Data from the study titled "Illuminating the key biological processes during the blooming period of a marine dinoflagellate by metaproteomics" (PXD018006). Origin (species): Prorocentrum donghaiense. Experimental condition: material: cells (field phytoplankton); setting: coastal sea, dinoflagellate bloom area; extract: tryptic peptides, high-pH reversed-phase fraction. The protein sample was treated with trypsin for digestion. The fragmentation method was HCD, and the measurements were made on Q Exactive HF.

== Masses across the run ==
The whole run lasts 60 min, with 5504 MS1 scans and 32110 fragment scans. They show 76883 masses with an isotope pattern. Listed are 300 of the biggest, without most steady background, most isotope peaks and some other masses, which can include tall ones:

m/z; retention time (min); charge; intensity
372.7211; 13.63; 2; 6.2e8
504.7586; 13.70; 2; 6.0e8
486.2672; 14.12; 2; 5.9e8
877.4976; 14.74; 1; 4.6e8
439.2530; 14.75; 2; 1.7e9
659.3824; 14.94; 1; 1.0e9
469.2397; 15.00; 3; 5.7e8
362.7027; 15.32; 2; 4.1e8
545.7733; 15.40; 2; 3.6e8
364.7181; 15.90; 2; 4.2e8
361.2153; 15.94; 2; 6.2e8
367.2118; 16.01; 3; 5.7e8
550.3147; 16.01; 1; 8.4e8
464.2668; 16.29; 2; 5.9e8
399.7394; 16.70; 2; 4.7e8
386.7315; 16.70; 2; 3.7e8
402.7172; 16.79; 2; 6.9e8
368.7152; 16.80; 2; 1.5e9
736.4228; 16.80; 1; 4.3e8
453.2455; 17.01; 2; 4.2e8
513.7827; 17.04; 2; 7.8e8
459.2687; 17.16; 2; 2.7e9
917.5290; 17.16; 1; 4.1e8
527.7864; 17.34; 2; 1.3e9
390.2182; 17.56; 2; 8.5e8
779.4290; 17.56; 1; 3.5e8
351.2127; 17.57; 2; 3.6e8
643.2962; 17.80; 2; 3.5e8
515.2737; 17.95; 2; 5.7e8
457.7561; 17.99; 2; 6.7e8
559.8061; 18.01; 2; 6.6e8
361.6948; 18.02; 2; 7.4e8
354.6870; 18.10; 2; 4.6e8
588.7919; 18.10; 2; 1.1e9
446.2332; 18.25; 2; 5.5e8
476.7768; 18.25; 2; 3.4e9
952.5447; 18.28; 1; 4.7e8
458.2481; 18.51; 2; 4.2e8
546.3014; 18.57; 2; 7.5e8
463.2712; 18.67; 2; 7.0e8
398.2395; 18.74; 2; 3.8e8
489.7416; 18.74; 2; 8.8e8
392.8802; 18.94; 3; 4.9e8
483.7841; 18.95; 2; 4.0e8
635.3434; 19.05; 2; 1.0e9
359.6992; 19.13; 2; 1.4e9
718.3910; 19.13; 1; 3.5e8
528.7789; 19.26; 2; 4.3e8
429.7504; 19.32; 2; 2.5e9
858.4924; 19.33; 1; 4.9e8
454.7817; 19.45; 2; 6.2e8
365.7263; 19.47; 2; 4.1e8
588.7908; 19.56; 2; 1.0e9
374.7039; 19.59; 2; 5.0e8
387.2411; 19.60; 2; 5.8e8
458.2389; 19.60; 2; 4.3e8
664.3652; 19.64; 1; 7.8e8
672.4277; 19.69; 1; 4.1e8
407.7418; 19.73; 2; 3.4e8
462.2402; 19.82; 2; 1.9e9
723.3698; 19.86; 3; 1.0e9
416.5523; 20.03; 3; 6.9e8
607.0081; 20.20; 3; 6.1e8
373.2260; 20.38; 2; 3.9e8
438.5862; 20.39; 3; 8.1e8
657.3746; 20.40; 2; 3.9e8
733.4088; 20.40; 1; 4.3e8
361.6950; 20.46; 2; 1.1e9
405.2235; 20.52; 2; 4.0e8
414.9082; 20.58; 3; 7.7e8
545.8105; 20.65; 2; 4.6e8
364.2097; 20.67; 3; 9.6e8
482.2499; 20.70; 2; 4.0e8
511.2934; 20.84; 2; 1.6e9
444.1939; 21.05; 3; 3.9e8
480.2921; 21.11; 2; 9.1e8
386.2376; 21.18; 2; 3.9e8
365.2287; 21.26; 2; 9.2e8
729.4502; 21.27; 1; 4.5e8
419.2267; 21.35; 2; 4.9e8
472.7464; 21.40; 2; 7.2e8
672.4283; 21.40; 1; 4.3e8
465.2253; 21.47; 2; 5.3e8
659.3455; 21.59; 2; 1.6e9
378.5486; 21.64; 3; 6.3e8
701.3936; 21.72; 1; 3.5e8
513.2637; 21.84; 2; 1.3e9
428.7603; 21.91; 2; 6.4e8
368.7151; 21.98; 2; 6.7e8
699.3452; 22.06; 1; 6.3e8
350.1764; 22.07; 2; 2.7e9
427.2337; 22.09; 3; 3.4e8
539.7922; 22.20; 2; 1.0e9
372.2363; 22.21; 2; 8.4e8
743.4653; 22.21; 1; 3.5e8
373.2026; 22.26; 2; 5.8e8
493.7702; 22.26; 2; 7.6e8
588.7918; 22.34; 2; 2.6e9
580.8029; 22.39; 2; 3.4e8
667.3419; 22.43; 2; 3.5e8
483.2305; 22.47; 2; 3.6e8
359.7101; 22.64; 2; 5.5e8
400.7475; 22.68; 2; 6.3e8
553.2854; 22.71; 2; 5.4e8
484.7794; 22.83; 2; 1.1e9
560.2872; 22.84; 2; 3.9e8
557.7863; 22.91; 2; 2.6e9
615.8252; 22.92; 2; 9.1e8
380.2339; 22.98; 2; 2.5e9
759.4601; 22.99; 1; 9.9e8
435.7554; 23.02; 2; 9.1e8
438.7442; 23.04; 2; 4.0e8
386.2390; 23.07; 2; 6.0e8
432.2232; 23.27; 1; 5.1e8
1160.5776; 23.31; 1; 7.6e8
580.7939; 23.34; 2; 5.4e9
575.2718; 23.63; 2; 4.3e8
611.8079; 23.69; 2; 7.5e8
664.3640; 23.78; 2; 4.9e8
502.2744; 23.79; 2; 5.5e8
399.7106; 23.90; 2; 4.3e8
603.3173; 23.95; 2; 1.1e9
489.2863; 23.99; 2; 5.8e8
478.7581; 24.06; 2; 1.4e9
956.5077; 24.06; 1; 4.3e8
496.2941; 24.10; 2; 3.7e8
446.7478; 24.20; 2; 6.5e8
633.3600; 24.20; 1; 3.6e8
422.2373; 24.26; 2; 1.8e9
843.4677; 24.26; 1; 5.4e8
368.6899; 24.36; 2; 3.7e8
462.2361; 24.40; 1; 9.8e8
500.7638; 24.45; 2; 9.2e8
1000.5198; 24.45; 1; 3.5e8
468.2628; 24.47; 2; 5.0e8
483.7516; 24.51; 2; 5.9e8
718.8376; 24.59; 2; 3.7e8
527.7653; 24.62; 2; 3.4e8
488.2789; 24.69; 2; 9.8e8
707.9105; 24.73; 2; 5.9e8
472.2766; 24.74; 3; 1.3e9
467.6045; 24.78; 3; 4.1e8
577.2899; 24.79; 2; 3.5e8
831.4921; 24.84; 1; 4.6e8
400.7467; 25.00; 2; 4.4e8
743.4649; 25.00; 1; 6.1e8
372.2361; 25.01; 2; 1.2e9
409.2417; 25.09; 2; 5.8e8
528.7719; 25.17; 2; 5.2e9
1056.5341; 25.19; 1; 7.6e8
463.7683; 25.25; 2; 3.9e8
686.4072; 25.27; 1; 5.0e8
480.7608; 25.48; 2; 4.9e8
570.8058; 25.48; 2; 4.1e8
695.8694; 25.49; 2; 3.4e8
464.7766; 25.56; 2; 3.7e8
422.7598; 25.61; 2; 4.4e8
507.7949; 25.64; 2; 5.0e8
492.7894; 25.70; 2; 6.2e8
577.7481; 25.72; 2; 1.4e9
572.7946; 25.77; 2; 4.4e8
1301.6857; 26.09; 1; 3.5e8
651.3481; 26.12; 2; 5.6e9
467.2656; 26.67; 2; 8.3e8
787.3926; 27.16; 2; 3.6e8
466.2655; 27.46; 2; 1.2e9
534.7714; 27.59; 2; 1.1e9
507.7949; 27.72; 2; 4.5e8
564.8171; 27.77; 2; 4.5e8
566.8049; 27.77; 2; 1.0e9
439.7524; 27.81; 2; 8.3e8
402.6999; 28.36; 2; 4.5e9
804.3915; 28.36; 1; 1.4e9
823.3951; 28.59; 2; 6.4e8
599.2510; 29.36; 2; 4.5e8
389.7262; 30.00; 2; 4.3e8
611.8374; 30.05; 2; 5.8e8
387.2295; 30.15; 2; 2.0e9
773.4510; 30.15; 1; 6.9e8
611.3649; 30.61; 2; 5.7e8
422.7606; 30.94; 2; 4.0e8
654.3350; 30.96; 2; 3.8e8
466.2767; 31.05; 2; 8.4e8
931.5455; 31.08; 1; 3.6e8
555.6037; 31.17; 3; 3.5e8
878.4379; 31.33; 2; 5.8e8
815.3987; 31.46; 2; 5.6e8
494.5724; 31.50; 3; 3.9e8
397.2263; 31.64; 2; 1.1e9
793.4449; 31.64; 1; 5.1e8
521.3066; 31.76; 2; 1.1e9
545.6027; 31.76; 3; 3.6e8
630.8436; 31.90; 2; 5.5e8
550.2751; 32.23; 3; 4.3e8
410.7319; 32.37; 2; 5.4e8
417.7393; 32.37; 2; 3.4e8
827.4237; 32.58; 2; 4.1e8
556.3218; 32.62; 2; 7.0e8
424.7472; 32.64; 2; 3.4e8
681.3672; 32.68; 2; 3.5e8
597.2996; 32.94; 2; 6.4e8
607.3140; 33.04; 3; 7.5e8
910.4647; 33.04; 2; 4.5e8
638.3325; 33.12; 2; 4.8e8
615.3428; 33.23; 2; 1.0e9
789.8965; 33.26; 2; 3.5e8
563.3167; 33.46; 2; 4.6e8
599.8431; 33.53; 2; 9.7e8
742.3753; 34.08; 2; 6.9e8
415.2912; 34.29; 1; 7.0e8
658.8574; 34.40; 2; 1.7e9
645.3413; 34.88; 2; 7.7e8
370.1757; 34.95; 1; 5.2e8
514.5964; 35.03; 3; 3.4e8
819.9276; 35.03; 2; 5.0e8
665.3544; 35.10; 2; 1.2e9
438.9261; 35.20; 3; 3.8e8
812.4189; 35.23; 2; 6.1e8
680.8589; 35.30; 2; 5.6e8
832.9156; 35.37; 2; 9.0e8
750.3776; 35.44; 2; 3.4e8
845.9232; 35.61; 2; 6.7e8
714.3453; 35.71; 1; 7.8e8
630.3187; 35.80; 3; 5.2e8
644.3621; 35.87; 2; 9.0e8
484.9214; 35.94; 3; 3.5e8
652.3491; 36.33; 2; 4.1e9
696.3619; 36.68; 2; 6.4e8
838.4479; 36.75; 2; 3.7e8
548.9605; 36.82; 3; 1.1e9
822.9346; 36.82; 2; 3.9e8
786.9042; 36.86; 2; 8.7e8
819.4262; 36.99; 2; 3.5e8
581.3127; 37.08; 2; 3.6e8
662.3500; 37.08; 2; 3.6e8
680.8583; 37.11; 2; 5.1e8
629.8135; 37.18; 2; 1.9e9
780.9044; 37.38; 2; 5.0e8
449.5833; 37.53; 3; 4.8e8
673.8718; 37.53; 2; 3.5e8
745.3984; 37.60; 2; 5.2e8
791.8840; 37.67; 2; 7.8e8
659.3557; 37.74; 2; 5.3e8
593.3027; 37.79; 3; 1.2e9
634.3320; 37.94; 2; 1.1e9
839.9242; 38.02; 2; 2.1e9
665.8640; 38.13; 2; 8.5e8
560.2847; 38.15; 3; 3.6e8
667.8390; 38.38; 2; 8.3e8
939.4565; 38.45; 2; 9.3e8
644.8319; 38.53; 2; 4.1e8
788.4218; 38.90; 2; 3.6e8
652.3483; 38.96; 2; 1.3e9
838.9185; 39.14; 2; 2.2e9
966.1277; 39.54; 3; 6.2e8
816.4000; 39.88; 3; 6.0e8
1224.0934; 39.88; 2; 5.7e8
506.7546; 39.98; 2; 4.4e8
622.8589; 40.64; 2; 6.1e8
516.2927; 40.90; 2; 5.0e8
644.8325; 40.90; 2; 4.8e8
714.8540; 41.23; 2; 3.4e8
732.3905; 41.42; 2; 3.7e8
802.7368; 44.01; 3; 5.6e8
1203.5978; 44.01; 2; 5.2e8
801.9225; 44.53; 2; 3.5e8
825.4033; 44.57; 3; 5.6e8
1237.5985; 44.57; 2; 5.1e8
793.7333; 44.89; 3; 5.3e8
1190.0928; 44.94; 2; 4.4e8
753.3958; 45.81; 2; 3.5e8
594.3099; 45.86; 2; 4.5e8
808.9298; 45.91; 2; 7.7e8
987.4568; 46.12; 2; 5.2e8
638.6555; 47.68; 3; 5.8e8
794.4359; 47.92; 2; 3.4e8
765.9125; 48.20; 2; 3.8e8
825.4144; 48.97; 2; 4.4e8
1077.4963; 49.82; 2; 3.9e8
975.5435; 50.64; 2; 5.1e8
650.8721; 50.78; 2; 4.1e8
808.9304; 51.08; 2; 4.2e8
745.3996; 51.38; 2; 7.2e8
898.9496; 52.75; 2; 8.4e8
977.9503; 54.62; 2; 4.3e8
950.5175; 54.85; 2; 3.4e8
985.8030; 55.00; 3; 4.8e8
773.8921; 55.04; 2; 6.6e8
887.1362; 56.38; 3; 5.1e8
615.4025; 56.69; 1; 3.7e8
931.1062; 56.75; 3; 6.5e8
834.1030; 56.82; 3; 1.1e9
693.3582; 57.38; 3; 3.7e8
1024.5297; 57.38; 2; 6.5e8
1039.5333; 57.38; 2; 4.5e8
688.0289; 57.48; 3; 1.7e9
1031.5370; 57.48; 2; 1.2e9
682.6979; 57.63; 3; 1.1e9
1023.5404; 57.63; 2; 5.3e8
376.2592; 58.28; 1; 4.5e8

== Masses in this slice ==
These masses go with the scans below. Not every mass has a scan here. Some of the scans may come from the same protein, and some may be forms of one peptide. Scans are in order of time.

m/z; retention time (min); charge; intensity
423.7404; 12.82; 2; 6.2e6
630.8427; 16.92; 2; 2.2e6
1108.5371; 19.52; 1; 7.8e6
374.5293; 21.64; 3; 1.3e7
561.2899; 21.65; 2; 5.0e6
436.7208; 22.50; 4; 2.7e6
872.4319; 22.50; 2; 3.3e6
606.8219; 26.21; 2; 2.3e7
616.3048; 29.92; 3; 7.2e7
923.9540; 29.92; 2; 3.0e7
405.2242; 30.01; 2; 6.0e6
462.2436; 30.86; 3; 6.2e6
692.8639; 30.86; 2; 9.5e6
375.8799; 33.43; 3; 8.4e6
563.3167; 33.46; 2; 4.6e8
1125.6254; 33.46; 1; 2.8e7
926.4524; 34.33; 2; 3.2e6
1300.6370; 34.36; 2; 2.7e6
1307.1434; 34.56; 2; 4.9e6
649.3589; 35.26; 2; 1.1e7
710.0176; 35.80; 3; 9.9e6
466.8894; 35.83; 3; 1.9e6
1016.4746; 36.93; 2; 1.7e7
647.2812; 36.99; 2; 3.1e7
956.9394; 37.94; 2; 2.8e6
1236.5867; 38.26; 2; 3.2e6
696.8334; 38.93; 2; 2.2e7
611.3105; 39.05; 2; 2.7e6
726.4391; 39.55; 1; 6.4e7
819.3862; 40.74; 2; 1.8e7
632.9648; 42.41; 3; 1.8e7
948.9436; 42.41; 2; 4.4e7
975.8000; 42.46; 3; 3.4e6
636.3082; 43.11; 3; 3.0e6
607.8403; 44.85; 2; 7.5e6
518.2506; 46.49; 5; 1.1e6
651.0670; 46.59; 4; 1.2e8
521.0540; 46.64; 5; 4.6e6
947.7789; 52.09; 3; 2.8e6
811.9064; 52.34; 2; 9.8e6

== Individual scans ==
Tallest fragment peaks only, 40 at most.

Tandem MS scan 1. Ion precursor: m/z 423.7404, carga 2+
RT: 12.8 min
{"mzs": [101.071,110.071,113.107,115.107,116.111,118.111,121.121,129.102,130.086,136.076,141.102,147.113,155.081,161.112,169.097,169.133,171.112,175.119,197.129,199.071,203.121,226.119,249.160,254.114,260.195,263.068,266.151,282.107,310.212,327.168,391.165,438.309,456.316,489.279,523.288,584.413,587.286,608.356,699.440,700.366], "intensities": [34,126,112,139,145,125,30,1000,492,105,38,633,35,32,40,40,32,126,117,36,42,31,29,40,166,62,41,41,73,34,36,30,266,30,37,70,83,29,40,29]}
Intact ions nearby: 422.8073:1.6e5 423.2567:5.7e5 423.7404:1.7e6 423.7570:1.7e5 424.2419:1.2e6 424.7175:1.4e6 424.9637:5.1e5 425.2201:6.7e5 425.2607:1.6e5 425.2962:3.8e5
Interpretation: M[Oxidation]DKPVLK
Reliability: fairly confident
Competing matches: none close
Ion assignments:
129.102 y1-H2O
130.086 y1-NH3
147.113 y1
169.133 internal PV-CO
197.129 internal PV
199.071 b2-CH4SO
260.195 y2
263.068 b2
310.212 internal PVL
327.168 b3-CH4SO
391.165 b3
438.309 y4-H2O
456.316 y4
523.288 b5-CH4SO
584.413 y5
587.286 b5
699.440 y6
700.366 b6

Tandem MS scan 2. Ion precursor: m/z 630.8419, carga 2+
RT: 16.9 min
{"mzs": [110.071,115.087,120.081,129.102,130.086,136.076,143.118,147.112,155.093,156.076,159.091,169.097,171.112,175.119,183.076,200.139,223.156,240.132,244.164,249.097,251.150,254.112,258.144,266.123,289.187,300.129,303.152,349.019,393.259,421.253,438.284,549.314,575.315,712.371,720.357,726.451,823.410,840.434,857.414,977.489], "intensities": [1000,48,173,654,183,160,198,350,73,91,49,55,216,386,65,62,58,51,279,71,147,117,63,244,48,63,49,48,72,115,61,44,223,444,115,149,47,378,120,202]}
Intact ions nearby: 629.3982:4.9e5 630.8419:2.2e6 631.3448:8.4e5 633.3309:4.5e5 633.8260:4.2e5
Interpretation: GILHQHGITER
Reliability: confident
Competing matches: none close
Ion assignments:
110.071 immonium H
143.118 a2
171.112 b2
175.119 y1
223.156 internal LH-CO
251.150 internal LH
266.123 internal HQ
393.259 a4
421.253 b4
549.314 b5
575.315 y5
712.371 y6
823.410 y7-NH3
840.434 y7
977.489 y8

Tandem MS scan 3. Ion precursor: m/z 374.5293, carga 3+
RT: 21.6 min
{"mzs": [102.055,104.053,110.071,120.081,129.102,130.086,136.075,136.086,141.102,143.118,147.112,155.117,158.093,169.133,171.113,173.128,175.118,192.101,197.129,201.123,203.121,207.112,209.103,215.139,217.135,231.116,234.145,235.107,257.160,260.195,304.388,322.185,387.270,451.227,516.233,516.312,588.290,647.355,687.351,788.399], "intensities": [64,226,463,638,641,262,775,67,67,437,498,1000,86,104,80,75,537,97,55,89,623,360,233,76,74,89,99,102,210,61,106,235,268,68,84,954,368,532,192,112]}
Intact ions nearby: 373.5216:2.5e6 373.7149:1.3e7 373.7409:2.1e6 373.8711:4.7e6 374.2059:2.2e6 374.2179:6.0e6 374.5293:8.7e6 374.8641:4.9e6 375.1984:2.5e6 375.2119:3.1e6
Interpretation: VAYTVHEFR
Reliability: confident
Competing matches: none close
Ion assignments:
102.055 immonium E
110.071 immonium H
120.081 immonium F
136.075 immonium Y
143.118 a2
158.093 y1-NH3
171.113 b2
175.118 y1
322.185 y2
451.227 y3
588.290 y4
687.351 y5
788.399 y6

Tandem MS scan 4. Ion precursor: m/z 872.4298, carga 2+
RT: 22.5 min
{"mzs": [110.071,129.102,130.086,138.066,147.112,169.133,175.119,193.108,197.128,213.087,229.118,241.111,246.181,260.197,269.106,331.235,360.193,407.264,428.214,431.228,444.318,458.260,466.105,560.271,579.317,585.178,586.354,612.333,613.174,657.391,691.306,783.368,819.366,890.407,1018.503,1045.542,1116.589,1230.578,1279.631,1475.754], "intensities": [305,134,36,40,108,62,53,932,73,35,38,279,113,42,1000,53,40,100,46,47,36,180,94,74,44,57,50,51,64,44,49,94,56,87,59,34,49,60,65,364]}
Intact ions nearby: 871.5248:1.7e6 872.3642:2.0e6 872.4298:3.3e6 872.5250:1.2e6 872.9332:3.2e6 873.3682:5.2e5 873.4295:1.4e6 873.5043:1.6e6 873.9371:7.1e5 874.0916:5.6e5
Interpretation: HMPVYAEMQAKPDVK
Reliability: confident
Competing matches: none close
Ion assignments:
110.071 immonium H
129.102 y1-H2O
130.086 y1-NH3
147.112 y1
169.133 internal PV-CO
197.128 internal PV
213.087 internal PD
241.111 a2
246.181 y2
269.106 b2
360.193 internal PVY
431.228 internal PVYA
458.260 y4
560.271 internal PVYAE
586.354 y5
657.391 y6
691.306 internal PVYAEM
1045.542 y9
1279.631 y11
1475.754 y13

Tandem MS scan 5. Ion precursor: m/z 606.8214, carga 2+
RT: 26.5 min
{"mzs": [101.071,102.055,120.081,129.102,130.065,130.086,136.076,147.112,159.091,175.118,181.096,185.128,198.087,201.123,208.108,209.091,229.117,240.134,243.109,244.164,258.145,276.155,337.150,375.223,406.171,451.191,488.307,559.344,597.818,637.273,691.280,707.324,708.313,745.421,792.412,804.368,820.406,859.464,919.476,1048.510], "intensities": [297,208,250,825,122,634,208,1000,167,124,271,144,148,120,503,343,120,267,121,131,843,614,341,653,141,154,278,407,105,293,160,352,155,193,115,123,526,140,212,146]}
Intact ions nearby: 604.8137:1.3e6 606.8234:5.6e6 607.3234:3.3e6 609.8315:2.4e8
Interpretation: QPQNWAIVEK
Reliability: confident
Competing matches: none close
Ion assignments:
101.071 a1
102.055 immonium E
129.102 y1-H2O
130.086 y1-NH3
147.112 y1
159.091 immonium W
185.128 internal AI
201.123 internal VE-CO
208.108 b2-H2O
209.091 b2-NH3
229.117 internal VE
243.109 internal QN
258.145 y2-H2O
276.155 y2
337.150 b3-NH3
375.223 y3
451.191 b4-NH3
488.307 y4
559.344 y5
597.818 parent-H2O(2+)
637.273 b5-NH3
707.324 b6-H2O
708.313 b6-NH3
745.421 y6
820.406 b7-H2O
859.464 y7
919.476 b8-H2O
1048.510 b9-H2O

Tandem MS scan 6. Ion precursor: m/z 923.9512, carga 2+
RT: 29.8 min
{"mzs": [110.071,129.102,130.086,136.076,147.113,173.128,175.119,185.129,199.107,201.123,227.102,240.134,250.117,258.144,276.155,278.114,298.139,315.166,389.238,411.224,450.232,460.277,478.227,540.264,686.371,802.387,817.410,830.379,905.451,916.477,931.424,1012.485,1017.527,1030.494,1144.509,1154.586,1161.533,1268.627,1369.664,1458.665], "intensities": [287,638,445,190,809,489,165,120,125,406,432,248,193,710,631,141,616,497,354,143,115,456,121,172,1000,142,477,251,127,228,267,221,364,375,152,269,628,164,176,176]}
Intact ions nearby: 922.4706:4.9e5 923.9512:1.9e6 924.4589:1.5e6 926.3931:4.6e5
Interpretation: SLNYTNHTVMPEALEK
Reliability: confident
Competing matches: none close
Ion assignments:
110.071 immonium H
129.102 y1-H2O
130.086 y1-NH3
136.076 immonium Y
147.113 y1
173.128 a2
185.129 internal AL
199.107 internal PE-CO
201.123 b2
227.102 internal PE
250.117 internal NY-CO
258.144 y2-H2O
276.155 y2
278.114 internal NY
298.139 b3-NH3
315.166 b3
389.238 y3
411.224 internal PEAL
450.232 y8-NH3(2+)
460.277 y4
478.227 b4
540.264 internal PEALE
686.371 y6
802.387 a7
817.410 y7
830.379 b7
916.477 y8
931.424 b8
1012.485 b9-H2O
1017.527 y9
1030.494 b9
1144.509 b10-NH3
1154.586 y10
1161.533 b10
1268.627 y11
1369.664 y12
1458.665 b13

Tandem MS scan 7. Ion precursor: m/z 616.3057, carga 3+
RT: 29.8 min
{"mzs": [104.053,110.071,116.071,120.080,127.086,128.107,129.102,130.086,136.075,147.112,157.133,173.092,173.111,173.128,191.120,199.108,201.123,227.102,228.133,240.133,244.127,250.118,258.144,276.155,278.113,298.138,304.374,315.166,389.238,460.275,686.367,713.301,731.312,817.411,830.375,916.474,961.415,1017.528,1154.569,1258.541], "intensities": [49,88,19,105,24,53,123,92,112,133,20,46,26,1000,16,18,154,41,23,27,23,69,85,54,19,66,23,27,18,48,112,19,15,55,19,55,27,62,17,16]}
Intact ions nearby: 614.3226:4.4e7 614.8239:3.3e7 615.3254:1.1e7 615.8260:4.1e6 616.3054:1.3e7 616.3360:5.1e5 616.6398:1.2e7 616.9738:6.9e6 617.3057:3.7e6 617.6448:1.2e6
Same neutral mass as scan 6, in a different charge state and at about the same time. The peaks in common include that scan's y1, y2, y3, y4, y6, y7, y8 and y9.
Interpretation: SLNYTNHTVMPEALEK
Reliability: confident
Competing matches: none close
Ion assignments:
104.053 immonium M
110.071 immonium H
129.102 y1-H2O
130.086 y1-NH3
136.075 immonium Y
147.112 y1
173.128 a2
199.108 internal PE-CO
201.123 b2
227.102 internal PE
228.133 internal LN
250.118 internal NY-CO
258.144 y2-H2O
276.155 y2
278.113 internal NY
298.138 b3-NH3
315.166 b3
389.238 y3
460.275 y4
686.367 y6
817.411 y7
830.375 b7
916.474 y8
1017.528 y9

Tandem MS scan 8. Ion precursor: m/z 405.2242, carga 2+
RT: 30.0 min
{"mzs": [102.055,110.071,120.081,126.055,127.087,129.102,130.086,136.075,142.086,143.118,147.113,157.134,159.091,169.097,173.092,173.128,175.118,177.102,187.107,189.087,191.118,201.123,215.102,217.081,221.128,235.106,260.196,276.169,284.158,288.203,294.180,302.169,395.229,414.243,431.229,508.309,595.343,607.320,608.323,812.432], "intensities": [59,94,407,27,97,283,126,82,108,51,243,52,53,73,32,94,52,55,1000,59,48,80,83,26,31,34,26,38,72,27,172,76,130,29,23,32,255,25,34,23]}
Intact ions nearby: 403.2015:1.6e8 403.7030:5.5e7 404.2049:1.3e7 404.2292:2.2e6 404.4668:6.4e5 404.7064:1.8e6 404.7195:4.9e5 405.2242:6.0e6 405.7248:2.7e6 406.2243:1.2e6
Interpretation: DVSLTFK
Reliability: fairly confident
Competing matches: none close
Ion assignments:
120.081 immonium F
129.102 y1-H2O
130.086 y1-NH3
147.113 y1
173.128 internal SL-CO
187.107 a2
201.123 internal SL
215.102 b2
276.169 y2-H2O
284.158 internal SLT-H2O
294.180 y2
302.169 internal SLT
395.229 y3
508.309 y4
595.343 y5

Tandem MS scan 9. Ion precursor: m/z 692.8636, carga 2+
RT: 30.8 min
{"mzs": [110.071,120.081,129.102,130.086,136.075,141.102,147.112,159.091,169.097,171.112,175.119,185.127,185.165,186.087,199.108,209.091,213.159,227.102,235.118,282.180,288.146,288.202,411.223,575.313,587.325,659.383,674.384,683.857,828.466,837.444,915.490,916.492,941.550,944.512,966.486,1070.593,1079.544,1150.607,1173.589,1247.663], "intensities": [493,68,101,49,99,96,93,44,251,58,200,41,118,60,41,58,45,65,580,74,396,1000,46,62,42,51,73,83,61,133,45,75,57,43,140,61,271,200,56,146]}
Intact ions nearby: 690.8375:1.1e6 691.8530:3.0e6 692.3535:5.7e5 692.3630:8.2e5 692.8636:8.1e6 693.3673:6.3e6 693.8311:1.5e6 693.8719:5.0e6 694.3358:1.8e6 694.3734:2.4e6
Interpretation: HPAIEYVTADLR
Reliability: confident
Competing matches: none close
Ion assignments:
110.071 immonium H
136.075 immonium Y
141.102 internal PA-CO
169.097 internal PA
175.119 y1
185.127 internal AI
235.118 b2
282.180 internal PAI
288.146 b3-H2O
288.202 y2
411.223 internal PAIE
575.313 y5
674.384 y6
683.857 parent-H2O(2+)
837.444 y7
966.486 y8
1150.607 y10
1247.663 y11

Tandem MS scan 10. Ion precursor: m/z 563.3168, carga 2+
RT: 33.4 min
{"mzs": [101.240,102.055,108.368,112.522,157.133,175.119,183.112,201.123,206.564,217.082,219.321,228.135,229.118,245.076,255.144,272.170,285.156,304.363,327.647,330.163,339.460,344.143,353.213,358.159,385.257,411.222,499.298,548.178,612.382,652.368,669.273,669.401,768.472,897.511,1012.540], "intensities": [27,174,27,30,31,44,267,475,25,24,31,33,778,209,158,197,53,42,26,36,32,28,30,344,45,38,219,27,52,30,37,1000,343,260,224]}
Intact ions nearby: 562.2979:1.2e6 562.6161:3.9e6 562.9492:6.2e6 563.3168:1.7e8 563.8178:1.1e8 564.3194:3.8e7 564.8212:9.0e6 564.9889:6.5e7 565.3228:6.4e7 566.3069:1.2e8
Interpretation: LDEVGINLPR
Reliability: confident
Competing matches: none close
Ion assignments:
102.055 immonium E
175.119 y1
201.123 a2
217.082 internal DE-CO
228.135 internal IN
229.118 b2
245.076 internal DE
255.144 y2-NH3
272.170 y2
285.156 internal GIN
330.163 a3
344.143 internal DEV
358.159 b3
385.257 y3
499.298 y4
612.382 y5
669.401 y6
768.472 y7
897.511 y8
1012.540 y9

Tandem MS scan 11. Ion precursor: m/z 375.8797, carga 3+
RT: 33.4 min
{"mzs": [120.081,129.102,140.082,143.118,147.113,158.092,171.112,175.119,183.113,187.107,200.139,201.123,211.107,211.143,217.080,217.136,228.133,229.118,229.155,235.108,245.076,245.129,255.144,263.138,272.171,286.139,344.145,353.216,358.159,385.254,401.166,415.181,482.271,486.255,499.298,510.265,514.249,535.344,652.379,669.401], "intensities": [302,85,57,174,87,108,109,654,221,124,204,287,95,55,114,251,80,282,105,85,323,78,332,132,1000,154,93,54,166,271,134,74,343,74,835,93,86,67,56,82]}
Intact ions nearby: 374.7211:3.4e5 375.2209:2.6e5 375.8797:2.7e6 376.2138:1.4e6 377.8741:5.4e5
Same neutral mass as scan 10, in a different charge state and at about the same time. Recurring here: that scan's b2, b3, y1, y2, y3, y4 and y6.
Interpretation: LDEVGINLPR
Reliability: confident
Competing matches: none close
Ion assignments:
143.118 internal GI-CO
158.092 y1-NH3
171.112 internal GI
175.119 y1
200.139 internal IN-CO
201.123 a2
211.107 b2-H2O
211.143 internal LP
217.080 internal DE-CO
228.133 internal IN
229.118 b2
245.076 internal DE
255.144 y2-NH3
272.171 y2
286.139 internal EVG
344.145 internal DEV
358.159 b3
385.254 y3
401.166 internal DEVG
482.271 y4-NH3
486.255 a5
499.298 y4
514.249 b5
652.379 y6-NH3
669.401 y6

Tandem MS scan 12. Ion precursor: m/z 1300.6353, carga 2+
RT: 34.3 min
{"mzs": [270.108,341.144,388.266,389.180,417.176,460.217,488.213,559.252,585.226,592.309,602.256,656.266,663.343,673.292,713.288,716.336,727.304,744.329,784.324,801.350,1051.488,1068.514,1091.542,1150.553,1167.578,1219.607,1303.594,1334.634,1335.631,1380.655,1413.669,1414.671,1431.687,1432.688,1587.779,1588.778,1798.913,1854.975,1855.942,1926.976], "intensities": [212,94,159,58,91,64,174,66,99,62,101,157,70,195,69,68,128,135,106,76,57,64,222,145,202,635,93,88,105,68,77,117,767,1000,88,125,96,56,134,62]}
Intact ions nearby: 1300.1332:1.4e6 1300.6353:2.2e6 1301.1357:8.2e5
Interpretation: APGDFANAGPLGVPNGAPSM[Oxidation]TSAEARK via the M+1 peak
Reliability: leaning
Competing matches: APGDFANAGPLGVPNGAP[Oxidation]SMTSAEARK via the M+1 peak (doubtful)
Localization is not certain.
Ion assignments (best match):
270.108 internal PGD
341.144 b4
417.176 internal PGDF
460.217 a5
488.213 b5
559.252 b6
602.256 internal PGDFAN
656.266 b7-NH3
673.292 b7
716.336 a8
727.304 b8-NH3
744.329 b8
784.324 b9-NH3
801.350 b9
1051.488 b12-NH3
1068.514 b12
1150.553 b13-NH3
1167.578 b13
1335.631 y13
1414.671 y14-H2O
1432.688 y14
1588.778 y16
1798.913 y18
1855.942 y19
1926.976 y20

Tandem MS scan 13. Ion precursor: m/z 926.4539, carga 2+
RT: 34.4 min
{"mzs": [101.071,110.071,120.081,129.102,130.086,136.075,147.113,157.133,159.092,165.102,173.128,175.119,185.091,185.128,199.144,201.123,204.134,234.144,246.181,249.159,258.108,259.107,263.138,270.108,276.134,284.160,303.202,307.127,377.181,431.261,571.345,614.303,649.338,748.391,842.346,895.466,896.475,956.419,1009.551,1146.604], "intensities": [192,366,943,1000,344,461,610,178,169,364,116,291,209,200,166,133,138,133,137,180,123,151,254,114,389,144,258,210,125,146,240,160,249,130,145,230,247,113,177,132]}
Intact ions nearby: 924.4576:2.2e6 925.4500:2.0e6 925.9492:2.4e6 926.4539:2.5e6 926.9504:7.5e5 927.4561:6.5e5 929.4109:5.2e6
Interpretation: FQQDDAHIFVSMQGVK via the M+2 peak
Reliability: confident
Competing matches: none close
Ion assignments:
101.071 immonium Q
110.071 immonium H
120.081 immonium F
129.102 y1-H2O
130.086 y1-NH3
147.113 y1
246.181 y2
259.107 b2-NH3
276.134 b2
303.202 y3
431.261 y4
649.338 y6
842.346 b7
895.466 y8
896.475 y8 M+1

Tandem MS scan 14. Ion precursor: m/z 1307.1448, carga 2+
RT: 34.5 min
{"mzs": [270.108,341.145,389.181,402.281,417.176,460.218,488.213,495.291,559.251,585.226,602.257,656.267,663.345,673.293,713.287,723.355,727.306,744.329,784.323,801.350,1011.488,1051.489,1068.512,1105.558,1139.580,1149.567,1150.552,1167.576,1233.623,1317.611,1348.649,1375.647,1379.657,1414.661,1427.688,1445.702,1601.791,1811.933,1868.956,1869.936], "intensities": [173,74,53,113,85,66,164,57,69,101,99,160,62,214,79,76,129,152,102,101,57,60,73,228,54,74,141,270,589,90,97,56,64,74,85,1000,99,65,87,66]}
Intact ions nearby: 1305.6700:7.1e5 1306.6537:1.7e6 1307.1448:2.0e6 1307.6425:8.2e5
Interpretation: APGDFANAGPLGVPNGAPSM[Oxidation]TSAE[Methyl]ARK
Reliability: doubtful
Competing matches: APGDFANAGPLGVPNGAPSM[Oxidation]TSAEAR[Methyl]K (doubtful)
Localization is not certain.
Ion assignments (best match):
270.108 internal PGD
341.145 b4
417.176 internal PGDF
460.218 a5
488.213 b5
559.251 b6
602.257 internal PGDFAN
656.267 b7-NH3
673.293 b7
727.306 b8-NH3
744.329 b8
784.323 b9-NH3
801.350 b9
1011.488 b11
1051.489 b12-NH3
1068.512 b12
1139.580 a13
1149.567 b13-H2O
1150.552 b13-NH3
1167.576 b13
1869.936 y19

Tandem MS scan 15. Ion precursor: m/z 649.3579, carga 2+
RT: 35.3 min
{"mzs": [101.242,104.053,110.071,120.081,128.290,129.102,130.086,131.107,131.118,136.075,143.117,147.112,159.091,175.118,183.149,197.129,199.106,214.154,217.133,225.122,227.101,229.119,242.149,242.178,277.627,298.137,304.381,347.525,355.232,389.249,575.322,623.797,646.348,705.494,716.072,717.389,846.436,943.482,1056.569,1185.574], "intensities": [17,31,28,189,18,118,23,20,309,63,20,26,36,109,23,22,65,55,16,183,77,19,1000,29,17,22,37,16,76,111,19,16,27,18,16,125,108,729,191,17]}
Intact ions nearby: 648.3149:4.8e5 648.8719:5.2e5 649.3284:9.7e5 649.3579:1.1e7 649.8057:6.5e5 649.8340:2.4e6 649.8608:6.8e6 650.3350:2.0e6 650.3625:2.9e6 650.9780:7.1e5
Interpretation: LQLPEAAADTLR
Reliability: confident
Competing matches: none close
Ion assignments:
175.118 y1
199.106 internal PE-CO
214.154 a2
225.122 b2-NH3
227.101 internal PE
242.149 b2
298.137 internal PEA
355.232 b3
389.249 y3
575.322 y5
646.348 y6
717.389 y7
846.436 y8
943.482 y9
1056.569 y10

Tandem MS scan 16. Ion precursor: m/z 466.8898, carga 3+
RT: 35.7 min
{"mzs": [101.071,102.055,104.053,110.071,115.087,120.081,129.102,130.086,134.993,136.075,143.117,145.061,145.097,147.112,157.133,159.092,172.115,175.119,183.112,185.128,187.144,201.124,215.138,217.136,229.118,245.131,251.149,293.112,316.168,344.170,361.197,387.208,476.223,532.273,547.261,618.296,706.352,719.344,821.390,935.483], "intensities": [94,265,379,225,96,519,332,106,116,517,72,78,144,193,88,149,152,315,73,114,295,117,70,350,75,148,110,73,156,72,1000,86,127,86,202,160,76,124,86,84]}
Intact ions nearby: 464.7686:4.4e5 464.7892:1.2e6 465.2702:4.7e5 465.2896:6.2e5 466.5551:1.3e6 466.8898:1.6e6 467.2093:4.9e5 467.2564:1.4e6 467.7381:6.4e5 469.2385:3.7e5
Interpretation: MLAAYETAADWR via the M+1 peak
Reliability: confident
Competing matches: none close
Ion assignments:
102.055 immonium E
104.053 immonium M
136.075 immonium Y
157.133 internal LA-CO
159.092 immonium W
175.119 y1
185.128 internal LA
217.136 a2
245.131 b2
293.112 internal YE
316.168 b3
344.170 y2-NH3
361.197 y2
387.208 b4
476.223 y3
547.261 y4
618.296 y5
719.344 y6

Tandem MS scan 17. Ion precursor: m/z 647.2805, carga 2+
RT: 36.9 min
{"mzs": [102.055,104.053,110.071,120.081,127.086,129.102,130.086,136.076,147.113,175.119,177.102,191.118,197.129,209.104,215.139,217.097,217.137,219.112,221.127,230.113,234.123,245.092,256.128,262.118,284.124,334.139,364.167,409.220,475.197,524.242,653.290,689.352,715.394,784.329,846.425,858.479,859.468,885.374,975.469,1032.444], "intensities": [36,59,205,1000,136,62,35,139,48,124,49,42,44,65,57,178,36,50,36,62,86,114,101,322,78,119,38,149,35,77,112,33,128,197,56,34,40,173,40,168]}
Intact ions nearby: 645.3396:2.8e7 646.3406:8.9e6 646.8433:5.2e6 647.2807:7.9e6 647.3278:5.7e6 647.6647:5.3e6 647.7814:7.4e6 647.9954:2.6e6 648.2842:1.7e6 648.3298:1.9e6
Interpretation: FNFTMEDAYR
Reliability: confident
Competing matches: none close
Ion assignments:
102.055 immonium E
104.053 immonium M
120.081 immonium F
136.076 immonium Y
175.119 y1
234.123 a2
245.092 b2-NH3
262.118 b2
409.220 y3
524.242 y4
653.290 y5
784.329 y6
885.374 y7
1032.444 y8

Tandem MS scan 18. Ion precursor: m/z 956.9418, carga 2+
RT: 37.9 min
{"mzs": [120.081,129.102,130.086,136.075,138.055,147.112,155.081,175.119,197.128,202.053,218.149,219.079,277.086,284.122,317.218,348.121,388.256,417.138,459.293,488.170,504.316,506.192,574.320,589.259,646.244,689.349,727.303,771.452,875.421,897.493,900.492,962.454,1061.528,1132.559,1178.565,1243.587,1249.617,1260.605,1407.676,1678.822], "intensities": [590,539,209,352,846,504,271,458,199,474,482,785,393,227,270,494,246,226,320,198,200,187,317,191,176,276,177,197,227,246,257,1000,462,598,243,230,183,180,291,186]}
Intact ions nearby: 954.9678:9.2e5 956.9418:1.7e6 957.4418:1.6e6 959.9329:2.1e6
Interpretation: AM[Oxidation]ESAFQAVSWDDAAVAK
Reliability: confident
Competing matches: none close
Ion assignments:
120.081 immonium F
129.102 y1-H2O
130.086 y1-NH3
147.112 y1
155.081 b2-CH4SO
218.149 y2
219.079 b2
277.086 internal M[Oxidation]E
284.122 b3-CH4SO
317.218 y3
348.121 b3
388.256 y4
417.138 b4-H2O
459.293 y5
506.192 b5
574.320 y6
589.259 b6-CH4SO
689.349 y7
875.421 y8
962.454 y9
1061.528 y10
1132.559 y11
1243.587 y12-NH3
1260.605 y12
1407.676 y13

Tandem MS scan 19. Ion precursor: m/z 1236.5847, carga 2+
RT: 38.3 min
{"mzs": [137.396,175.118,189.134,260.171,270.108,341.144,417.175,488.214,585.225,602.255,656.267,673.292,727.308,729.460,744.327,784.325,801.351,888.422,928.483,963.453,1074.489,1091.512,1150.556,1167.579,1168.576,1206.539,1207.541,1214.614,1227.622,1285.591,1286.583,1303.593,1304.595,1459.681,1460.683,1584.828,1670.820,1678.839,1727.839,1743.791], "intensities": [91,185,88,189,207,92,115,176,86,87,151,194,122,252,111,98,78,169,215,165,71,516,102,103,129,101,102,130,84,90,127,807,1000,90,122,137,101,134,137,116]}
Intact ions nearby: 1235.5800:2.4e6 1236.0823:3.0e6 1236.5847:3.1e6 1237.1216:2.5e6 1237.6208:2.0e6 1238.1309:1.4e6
Interpretation: APGDFANAGPLGVPNGAPSM[Oxidation]TSAEAR via the M+1 peak
Reliability: leaning
Competing matches: APGDFANAGPLGVPNGAP[Oxidation]SMTSAEAR via the M+1 peak (doubtful)
Localization is not certain.
Ion assignments (best match):
175.118 y1
270.108 internal PGD
341.144 b4
417.175 internal PGDF
488.214 b5
602.255 internal PGDFAN
656.267 b7-NH3
673.292 b7
727.308 b8-NH3
744.327 b8
784.325 b9-NH3
801.351 b9
1150.556 b13-NH3
1167.579 b13
1168.576 b13 M+1
1207.541 y12
1286.583 y13-H2O
1304.595 y13
1460.683 y15
1670.820 y17
1727.839 y18

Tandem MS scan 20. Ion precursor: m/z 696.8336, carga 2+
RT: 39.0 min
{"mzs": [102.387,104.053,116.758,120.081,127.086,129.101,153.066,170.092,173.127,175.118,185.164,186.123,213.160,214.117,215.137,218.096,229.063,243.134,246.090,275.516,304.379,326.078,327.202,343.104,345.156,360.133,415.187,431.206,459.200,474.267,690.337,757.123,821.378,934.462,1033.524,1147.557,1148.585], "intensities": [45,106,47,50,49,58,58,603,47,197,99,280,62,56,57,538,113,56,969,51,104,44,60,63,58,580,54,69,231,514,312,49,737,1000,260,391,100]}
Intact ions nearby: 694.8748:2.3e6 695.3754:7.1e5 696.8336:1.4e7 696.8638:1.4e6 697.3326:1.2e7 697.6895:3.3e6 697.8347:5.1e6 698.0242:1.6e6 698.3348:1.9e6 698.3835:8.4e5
Interpretation: NMNVLMTDLGER
Reliability: confident
Competing matches: none close
Ion assignments:
104.053 immonium M
175.118 y1
185.164 internal VL-CO
186.123 internal NV-CO
213.160 internal VL
214.117 internal NV
218.096 a2
229.063 b2-NH3
246.090 b2
327.202 internal NVL
343.104 b3-NH3
345.156 internal MNV
360.133 b3
431.206 a4
459.200 b4
474.267 y4
690.337 y6
821.378 y7
934.462 y8
1033.524 y9

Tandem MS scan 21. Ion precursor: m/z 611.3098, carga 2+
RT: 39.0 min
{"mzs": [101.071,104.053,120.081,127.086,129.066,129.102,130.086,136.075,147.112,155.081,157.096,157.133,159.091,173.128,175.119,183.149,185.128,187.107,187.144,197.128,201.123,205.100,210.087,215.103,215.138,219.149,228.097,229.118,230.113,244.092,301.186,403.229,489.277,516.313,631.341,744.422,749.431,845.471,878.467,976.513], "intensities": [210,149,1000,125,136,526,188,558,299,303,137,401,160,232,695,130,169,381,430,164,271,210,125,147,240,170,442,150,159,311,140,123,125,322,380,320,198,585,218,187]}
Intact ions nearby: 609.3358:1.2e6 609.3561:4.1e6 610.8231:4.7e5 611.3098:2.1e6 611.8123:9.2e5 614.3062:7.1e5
Interpretation: GSTMTLDLLDR
Reliability: confident
Competing matches: none close
Ion assignments:
104.053 immonium M
175.119 y1
228.097 b3-H2O
403.229 y3
516.313 y4
631.341 y5
744.422 y6
845.471 y7
976.513 y8

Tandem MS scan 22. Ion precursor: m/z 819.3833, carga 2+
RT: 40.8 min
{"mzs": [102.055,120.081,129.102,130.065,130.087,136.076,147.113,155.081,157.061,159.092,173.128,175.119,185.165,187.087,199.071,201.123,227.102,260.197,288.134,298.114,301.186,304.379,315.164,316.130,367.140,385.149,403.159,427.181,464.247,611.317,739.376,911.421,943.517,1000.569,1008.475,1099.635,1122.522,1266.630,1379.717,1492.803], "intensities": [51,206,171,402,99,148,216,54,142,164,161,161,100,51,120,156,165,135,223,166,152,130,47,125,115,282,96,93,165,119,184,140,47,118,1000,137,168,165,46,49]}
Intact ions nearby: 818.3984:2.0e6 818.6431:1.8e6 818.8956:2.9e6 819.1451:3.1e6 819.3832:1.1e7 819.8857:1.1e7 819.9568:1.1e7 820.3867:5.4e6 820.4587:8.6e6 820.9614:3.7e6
Interpretation: EWSLNPGDGAFYGPK
Reliability: confident
Competing matches: none close
Ion assignments:
102.055 a1
120.081 immonium F
129.102 y1-H2O
130.087 y1-NH3
136.076 immonium Y
147.113 y1
155.081 internal PG
159.092 immonium W
173.128 internal SL-CO
201.123 internal SL
288.134 a2
298.114 b2-H2O
301.186 y3
315.164 internal SLN
316.130 b2
385.149 b3-H2O
403.159 b3
464.247 y4
611.317 y5
739.376 y7
911.421 y9
1008.475 y10
1122.522 y11

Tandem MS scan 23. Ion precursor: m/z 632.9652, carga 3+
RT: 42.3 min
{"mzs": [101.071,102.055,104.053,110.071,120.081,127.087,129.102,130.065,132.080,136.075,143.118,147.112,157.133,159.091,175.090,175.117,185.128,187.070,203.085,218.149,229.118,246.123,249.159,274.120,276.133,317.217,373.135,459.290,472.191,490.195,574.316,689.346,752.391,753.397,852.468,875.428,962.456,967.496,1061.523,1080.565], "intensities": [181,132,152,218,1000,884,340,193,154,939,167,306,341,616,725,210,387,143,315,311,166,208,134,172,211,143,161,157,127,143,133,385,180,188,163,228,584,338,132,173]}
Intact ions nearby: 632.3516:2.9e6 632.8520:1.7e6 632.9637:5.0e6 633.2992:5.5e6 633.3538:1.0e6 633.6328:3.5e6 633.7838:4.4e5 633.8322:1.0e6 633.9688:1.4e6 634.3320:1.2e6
Against scan 18, the neutral mass is about 16.00 Da lighter. Recurring here: that scan's y2, y3, y5, y6, y7, y8, y9 and y10. Moved by the same mass: scan 18's b2 to 203.085, b5 to 490.195.
Interpretation: AMESAFQAVSWDDAAVAK
Reliability: confident
Competing matches: none close
Ion assignments:
101.071 immonium Q
102.055 immonium E
104.053 immonium M
120.081 immonium F
129.102 y1-H2O
147.112 y1
159.091 immonium W
175.090 a2
187.070 internal DA
203.085 b2
218.149 y2
246.123 internal SW-CO
274.120 internal SW
276.133 internal FQ
317.217 y3
373.135 internal DDAA
459.290 y5
490.195 b5
574.316 y6
689.346 y7
875.428 y8
962.456 y9
1061.523 y10

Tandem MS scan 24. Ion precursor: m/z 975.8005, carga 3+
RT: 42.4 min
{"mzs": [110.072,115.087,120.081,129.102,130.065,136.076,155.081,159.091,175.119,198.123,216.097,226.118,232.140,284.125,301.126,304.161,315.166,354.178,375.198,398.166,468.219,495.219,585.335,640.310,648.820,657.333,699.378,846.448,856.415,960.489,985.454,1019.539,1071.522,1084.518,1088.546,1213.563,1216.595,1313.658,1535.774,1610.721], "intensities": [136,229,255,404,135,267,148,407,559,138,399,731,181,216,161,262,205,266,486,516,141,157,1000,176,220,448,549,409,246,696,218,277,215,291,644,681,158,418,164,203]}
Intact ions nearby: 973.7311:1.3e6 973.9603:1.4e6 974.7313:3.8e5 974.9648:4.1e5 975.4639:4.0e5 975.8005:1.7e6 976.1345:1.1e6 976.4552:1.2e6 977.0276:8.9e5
Interpretation: WGGLSFAHEVEPGEDPQQNFNPIAER via the M+1 peak
Reliability: fairly confident
Competing matches: none close
Ion assignments:
110.072 immonium H
120.081 immonium F
155.081 internal PG
159.091 immonium W
175.119 y1
198.123 internal PQ-CO
226.118 internal PQ
284.125 internal EPG
301.126 b3
304.161 y2
315.166 internal GGLS
354.178 internal PQQ
375.198 y3
468.219 internal PQQN
495.219 internal HEVE
585.335 y5
648.820 y11-NH3(2+)
657.333 y11(2+)
699.378 y6
846.448 y7
856.415 b8
960.489 y8
985.454 b9
1071.522 y9-NH3
1084.518 b10
1088.546 y9
1213.563 b11
1216.595 y10
1313.658 y11

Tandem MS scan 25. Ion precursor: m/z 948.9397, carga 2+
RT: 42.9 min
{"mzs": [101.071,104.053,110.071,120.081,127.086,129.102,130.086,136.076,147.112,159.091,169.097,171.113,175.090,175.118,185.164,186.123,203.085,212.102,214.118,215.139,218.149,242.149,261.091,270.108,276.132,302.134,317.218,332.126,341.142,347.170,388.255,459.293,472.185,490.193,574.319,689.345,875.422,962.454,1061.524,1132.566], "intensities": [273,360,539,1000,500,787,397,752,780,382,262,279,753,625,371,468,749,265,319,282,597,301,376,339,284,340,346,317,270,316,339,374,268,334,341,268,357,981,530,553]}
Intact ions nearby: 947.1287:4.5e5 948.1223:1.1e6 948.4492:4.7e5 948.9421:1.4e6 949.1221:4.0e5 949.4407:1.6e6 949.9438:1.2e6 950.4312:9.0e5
The same neutral mass as scan 23, in a different charge state. Recurring here: scan 23's y2, y3, y5, y6, y7, y8, y9 and y10.
Interpretation: AMESAFQAVSWDDAAVAK
Reliability: confident
Competing matches: none close
Ion assignments:
101.071 immonium Q
104.053 immonium M
120.081 immonium F
129.102 y1-H2O
130.086 y1-NH3
147.112 y1
159.091 immonium W
171.113 internal AV
175.090 a2
203.085 b2
218.149 y2
242.149 internal AAV
261.091 internal ME
276.132 internal FQ
317.218 y3
332.126 b3
347.170 internal AFQ
388.255 y4
459.293 y5
472.185 b5-H2O
490.193 b5
574.319 y6
689.345 y7
875.422 y8
962.454 y9
1061.524 y10
1132.566 y11

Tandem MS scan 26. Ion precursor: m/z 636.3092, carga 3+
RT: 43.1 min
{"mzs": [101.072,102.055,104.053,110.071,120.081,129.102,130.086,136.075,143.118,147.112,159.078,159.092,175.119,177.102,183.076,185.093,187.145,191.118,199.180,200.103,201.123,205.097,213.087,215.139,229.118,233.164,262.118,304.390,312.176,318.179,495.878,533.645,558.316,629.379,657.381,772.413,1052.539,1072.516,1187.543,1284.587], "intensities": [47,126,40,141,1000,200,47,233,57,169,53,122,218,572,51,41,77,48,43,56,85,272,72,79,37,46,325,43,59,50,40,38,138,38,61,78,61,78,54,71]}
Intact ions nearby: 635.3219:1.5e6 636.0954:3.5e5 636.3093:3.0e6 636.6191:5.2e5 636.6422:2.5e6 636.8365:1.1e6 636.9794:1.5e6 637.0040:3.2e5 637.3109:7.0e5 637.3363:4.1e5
Interpretation: GFGFITPDGGGEDVFVHR
Reliability: confident
Competing matches: none close
Ion assignments:
102.055 immonium E
110.071 immonium H
120.081 immonium F
175.119 y1
177.102 a2
185.093 internal PD-CO
187.145 internal IT-CO
205.097 b2
213.087 internal PD
215.139 internal IT
262.118 b3
312.176 y2
318.179 internal GFI
558.316 y4
657.381 y5
772.413 y6
1072.516 y10
1187.543 y11
1284.587 y12

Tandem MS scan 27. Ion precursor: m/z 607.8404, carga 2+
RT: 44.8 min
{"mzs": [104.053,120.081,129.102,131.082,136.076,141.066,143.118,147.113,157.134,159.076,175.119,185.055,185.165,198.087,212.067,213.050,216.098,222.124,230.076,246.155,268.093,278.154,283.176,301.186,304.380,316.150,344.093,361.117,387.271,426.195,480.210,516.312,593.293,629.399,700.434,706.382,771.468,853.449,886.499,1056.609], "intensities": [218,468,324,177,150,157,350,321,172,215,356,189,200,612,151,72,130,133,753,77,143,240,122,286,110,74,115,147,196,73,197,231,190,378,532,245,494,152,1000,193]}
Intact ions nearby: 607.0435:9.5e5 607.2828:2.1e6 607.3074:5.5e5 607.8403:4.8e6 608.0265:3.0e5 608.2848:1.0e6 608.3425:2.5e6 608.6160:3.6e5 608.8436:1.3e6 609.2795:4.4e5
Interpretation: GTGLDAALEVLR
Reliability: confident
Competing matches: none close
Ion assignments:
131.082 a2
141.066 b2-H2O
159.076 b2
175.119 y1
198.087 b3-H2O
216.098 b3
387.271 y3
426.195 b5-H2O
516.312 y4
629.399 y5
700.434 y6
771.468 y7
886.499 y8
1056.609 y10

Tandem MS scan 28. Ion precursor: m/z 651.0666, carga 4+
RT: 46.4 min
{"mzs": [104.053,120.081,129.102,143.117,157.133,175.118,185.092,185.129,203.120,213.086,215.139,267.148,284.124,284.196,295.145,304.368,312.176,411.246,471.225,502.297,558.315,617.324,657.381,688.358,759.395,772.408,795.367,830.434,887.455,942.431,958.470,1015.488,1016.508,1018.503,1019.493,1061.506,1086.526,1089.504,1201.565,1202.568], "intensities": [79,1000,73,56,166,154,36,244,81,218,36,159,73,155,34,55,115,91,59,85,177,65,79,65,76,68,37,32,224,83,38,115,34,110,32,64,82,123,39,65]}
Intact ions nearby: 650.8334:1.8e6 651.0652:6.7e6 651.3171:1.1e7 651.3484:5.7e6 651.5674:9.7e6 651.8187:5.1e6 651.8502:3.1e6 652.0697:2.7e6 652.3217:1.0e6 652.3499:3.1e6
Interpretation: no confident match

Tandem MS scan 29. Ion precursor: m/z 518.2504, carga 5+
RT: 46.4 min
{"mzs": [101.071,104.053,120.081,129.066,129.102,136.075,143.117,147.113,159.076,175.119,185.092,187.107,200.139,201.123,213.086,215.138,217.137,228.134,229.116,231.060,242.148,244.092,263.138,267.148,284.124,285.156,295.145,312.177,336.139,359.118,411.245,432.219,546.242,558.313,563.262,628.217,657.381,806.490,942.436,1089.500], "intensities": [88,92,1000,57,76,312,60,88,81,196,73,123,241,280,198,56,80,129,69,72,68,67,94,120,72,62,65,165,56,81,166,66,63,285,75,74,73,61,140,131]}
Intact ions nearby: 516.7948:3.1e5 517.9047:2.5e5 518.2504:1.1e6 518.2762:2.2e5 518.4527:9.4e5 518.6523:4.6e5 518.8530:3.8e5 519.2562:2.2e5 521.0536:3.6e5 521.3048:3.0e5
Interpretation: FFED[Methyl]KGFGFITPDGGGEDVFVHR
Reliability: doubtful
Competing matches: FFE[Methyl]DKGFGFITPDGGGEDVFVHR (doubtful); FFEDK[Methyl]GFGFITPDGGGEDVFVHR (doubtful)
Localization is not certain.
Ion assignments (best match):
120.081 immonium F
175.119 y1
185.092 internal PD-CO
213.086 internal PD
215.138 internal IT
244.092 internal GGE
267.148 a2
295.145 b2
312.177 y2
359.118 internal GGED
411.245 y3
558.313 y4
657.381 y5
942.436 b8
1089.500 b9

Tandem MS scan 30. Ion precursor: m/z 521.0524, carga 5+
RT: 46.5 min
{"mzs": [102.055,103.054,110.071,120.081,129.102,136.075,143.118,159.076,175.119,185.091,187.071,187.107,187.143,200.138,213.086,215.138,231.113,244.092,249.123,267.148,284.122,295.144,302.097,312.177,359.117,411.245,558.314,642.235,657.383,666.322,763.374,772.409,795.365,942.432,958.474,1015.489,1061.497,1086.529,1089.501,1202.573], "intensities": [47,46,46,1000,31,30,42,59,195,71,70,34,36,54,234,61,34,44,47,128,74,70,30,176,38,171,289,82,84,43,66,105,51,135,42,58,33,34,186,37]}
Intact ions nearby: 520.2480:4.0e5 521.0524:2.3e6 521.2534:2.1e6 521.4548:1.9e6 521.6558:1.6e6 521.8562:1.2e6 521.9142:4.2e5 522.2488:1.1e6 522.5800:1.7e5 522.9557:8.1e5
Interpretation: no reliable match

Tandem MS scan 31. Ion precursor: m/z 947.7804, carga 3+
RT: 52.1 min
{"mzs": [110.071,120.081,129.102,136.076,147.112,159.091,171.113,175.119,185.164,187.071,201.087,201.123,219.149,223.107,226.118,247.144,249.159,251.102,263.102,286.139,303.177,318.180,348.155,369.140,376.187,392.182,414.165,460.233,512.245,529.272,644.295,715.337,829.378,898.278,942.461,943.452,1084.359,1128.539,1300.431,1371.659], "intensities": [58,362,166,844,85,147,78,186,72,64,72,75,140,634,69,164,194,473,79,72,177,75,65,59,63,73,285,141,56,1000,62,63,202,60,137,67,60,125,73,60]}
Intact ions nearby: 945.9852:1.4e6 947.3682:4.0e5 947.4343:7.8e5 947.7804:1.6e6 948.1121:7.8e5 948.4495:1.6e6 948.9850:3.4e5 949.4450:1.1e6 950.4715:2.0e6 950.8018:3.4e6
Interpretation: SYYIDGLGEEGWVDKWINADPEQR via the M+1 peak
Reliability: fairly confident
Competing matches: none close
Ion assignments:
136.076 immonium Y
159.091 immonium W
171.113 internal GL
175.119 y1
187.071 internal GE
223.107 a2
251.102 b2
286.139 internal IDG
303.177 y2
392.182 internal YID
414.165 b3
512.245 y4-NH3
529.272 y4
644.295 y5
715.337 y6
829.378 y7
942.461 y8
1128.539 y9
1371.659 y11

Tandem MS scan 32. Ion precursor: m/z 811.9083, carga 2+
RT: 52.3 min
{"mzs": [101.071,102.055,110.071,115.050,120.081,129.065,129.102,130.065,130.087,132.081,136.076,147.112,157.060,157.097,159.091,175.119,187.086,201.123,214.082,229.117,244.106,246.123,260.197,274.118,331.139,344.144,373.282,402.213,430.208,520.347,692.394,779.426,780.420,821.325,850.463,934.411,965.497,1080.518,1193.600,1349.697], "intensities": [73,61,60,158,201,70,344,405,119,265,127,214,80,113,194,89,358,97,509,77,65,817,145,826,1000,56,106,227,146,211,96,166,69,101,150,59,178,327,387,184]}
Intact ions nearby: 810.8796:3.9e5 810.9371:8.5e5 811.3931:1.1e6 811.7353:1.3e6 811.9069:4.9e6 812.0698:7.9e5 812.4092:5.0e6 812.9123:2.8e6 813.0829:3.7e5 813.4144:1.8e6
Interpretation: SWGVLDDASGDFLLK
Reliability: confident
Competing matches: none close
Ion assignments:
120.081 immonium F
129.102 y1-H2O
130.087 y1-NH3
147.112 y1
157.097 internal GV
159.091 immonium W
201.123 internal LD-CO
229.117 internal LD
244.106 internal WG
246.123 a2
260.197 y2
274.118 b2
331.139 b3
344.144 internal LDD
373.282 y3
402.213 a4
430.208 b4
520.347 y4
692.394 y6
779.426 y7
850.463 y8
965.497 y9
1080.518 y10
1193.600 y11
1349.697 y13

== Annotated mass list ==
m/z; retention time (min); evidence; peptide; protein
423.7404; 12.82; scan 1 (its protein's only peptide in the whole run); M[Oxidation]DKPVLK; Ribosomal protein L2 C-terminal domain-containing protein (A0ABN9VT28) (rests on one peptide)
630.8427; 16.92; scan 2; GILHQHGITER; CBM20 domain-containing protein (A0ABN9V0V2)
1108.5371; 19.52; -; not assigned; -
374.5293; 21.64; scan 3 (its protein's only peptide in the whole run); VAYTVHEFR; Uncharacterized protein (A0ABN9RLC5) (rests on one peptide)
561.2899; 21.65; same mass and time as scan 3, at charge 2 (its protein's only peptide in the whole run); VAYTVHEFR; Uncharacterized protein (A0ABN9RLC5) (rests on one peptide)
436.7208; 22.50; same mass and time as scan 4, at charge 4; HMPVYAEMQAKPDVK; Adenosine kinase (A0ABN9SMF7)
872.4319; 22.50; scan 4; HMPVYAEMQAKPDVK; Adenosine kinase (A0ABN9SMF7)
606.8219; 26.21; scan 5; QPQNWAIVEK; a variant or close relative of Adenosine kinase (A0ABN9SMF7)
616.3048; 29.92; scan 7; SLNYTNHTVMPEALEK; Alpha-1,4 glucan phosphorylase (A0ABN9RHF7)
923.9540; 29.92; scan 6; SLNYTNHTVMPEALEK; Alpha-1,4 glucan phosphorylase (A0ABN9RHF7)
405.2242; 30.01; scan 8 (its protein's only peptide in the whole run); DVSLTFK; ATP-dependent transporter ycf16 (A0ABN9Y6D4) (rests on one peptide)
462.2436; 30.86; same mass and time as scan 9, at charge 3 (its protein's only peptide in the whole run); HPAIEYVTADLR; 3-beta hydroxysteroid dehydrogenase/isomerase domain-containing protein (A0ABN9U2C4) (rests on one peptide)
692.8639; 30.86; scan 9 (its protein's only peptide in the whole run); HPAIEYVTADLR; 3-beta hydroxysteroid dehydrogenase/isomerase domain-containing protein (A0ABN9U2C4) (rests on one peptide)
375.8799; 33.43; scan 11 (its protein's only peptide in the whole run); LDEVGINLPR; Adenylyl-sulfate kinase (A0ABN9SHM9) (rests on one peptide)
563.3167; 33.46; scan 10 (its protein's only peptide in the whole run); LDEVGINLPR; Adenylyl-sulfate kinase (A0ABN9SHM9) (rests on one peptide)
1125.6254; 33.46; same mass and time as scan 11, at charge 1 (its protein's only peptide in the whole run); LDEVGINLPR; Adenylyl-sulfate kinase (A0ABN9SHM9) (rests on one peptide)
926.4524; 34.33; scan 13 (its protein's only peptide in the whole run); FQQDDAHIFVSMQGVK via the M+2 peak; threonine--tRNA ligase (A0ABN9WLU0) (rests on one peptide)
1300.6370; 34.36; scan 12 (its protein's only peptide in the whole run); APGDFANAGPLGVPNGAPSM[Oxidation]TSAEARK via the M+1 peak (site uncertain); Uncharacterized protein (A0ABN9UBU8) (rests on one peptide)
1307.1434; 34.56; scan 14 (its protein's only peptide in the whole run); APGDFANAGPLGVPNGAPSM[Oxidation]TSAE[Methyl]ARK (only a guess); Uncharacterized protein (A0ABN9UBU8), if the peptide is right (rests on one peptide)
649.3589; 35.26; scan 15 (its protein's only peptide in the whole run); LQLPEAAADTLR; Peptidylprolyl isomerase (A0ABN9VJY9) (rests on one peptide)
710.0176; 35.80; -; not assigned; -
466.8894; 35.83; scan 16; MLAAYETAADWR via the M+1 peak; ATPTG10-like domain-containing protein (A0ABN9WNQ5)
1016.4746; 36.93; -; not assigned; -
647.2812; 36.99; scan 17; FNFTMEDAYR; a variant or close relative of Alpha-1,4 glucan phosphorylase (A0ABN9RHF7)
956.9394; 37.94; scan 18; AM[Oxidation]ESAFQAVSWDDAAVAK; ATPTG10-like domain-containing protein (A0ABN9WNQ5)
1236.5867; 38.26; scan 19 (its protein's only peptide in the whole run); APGDFANAGPLGVPNGAPSM[Oxidation]TSAEAR via the M+1 peak (site uncertain); Uncharacterized protein (A0ABN9UBU8) (rests on one peptide)
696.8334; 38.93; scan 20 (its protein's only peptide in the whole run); NMNVLMTDLGER; SecA family profile domain-containing protein (A0ABN9VXD9) (rests on one peptide)
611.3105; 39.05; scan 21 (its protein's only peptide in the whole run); GSTMTLDLLDR; Peptidase M3A/M3B catalytic domain-containing protein (A0ABN9SCV2) (rests on one peptide)
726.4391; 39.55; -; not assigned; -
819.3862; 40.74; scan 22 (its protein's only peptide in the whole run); EWSLNPGDGAFYGPK; threonine--tRNA ligase (A0ABN9WLU0) (rests on one peptide)
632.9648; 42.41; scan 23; AMESAFQAVSWDDAAVAK; ATPTG10-like domain-containing protein (A0ABN9WNQ5)
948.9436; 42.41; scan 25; AMESAFQAVSWDDAAVAK; ATPTG10-like domain-containing protein (A0ABN9WNQ5)
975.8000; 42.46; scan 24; WGGLSFAHEVEPGEDPQQNFNPIAER via the M+1 peak; CBM20 domain-containing protein (A0ABN9V0V2)
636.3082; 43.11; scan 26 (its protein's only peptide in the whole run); GFGFITPDGGGEDVFVHR; CSD domain-containing protein (A0ABN9UXJ0) (rests on one peptide)
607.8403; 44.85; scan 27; GTGLDAALEVLR; CBM20 domain-containing protein (A0ABN9V0V2)
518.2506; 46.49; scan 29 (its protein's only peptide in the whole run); FFED[Methyl]KGFGFITPDGGGEDVFVHR (only a guess); CSD domain-containing protein (A0ABN9UXJ0), if the peptide is right (rests on one peptide)
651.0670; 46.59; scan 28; not assigned; -
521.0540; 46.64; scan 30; not assigned; -
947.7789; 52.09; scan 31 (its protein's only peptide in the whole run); SYYIDGLGEEGWVDKWINADPEQR via the M+1 peak; Uncharacterized protein (A0ABN9RLC5) (rests on one peptide)
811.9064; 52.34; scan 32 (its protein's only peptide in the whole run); SWGVLDDASGDFLLK; Uncharacterized protein (A0ABN9RG85) (rests on one peptide)

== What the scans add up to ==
- Scans 2, 24 and 27: 3 peptides of CBM20 domain-containing protein (PCOR1329_LOCUS53555, A0ABN9V0V2, Prorocentrum cordatum). These scans cover residues 199-210, 634-659 and 757-767 of its 842 residues.
- Scans 3 and 31: 2 peptides of Uncharacterized protein (PCOR1329_LOCUS21797, A0ABN9RLC5, Prorocentrum cordatum). These scans cover residues 154-186 of its 223 residues.
- Scans 4 and 5: 2 peptides of Adenosine kinase (PCOR1329_LOCUS30854, A0ABN9SMF7, Prorocentrum cordatum) or of its close relatives.
- Scans 6, 7 and 17: 2 peptides of Alpha-1,4 glucan phosphorylase (PCOR1329_LOCUS20764, A0ABN9RHF7, Prorocentrum cordatum) or of its close relatives.
- Scans 12 and 19: 2 peptides of Uncharacterized protein (PCOR1329_LOCUS47124, A0ABN9UBU8, Prorocentrum cordatum). These scans cover residues 374-400 of its 425 residues. Scan 14 may belong here too.
- Scans 13 and 22: 2 peptides of threonine--tRNA ligase (PCOR1329_LOCUS68574, A0ABN9WLU0, Prorocentrum cordatum). These scans cover residues 504-519 and 575-589 of its 915 residues.
- Scans 16, 18, 23 and 25: 2 peptides of ATPTG10-like domain-containing protein (PCOR1329_LOCUS69107, A0ABN9WNQ5, Prorocentrum cordatum). These scans cover residues 22-33 and 37-54 of its 116 residues.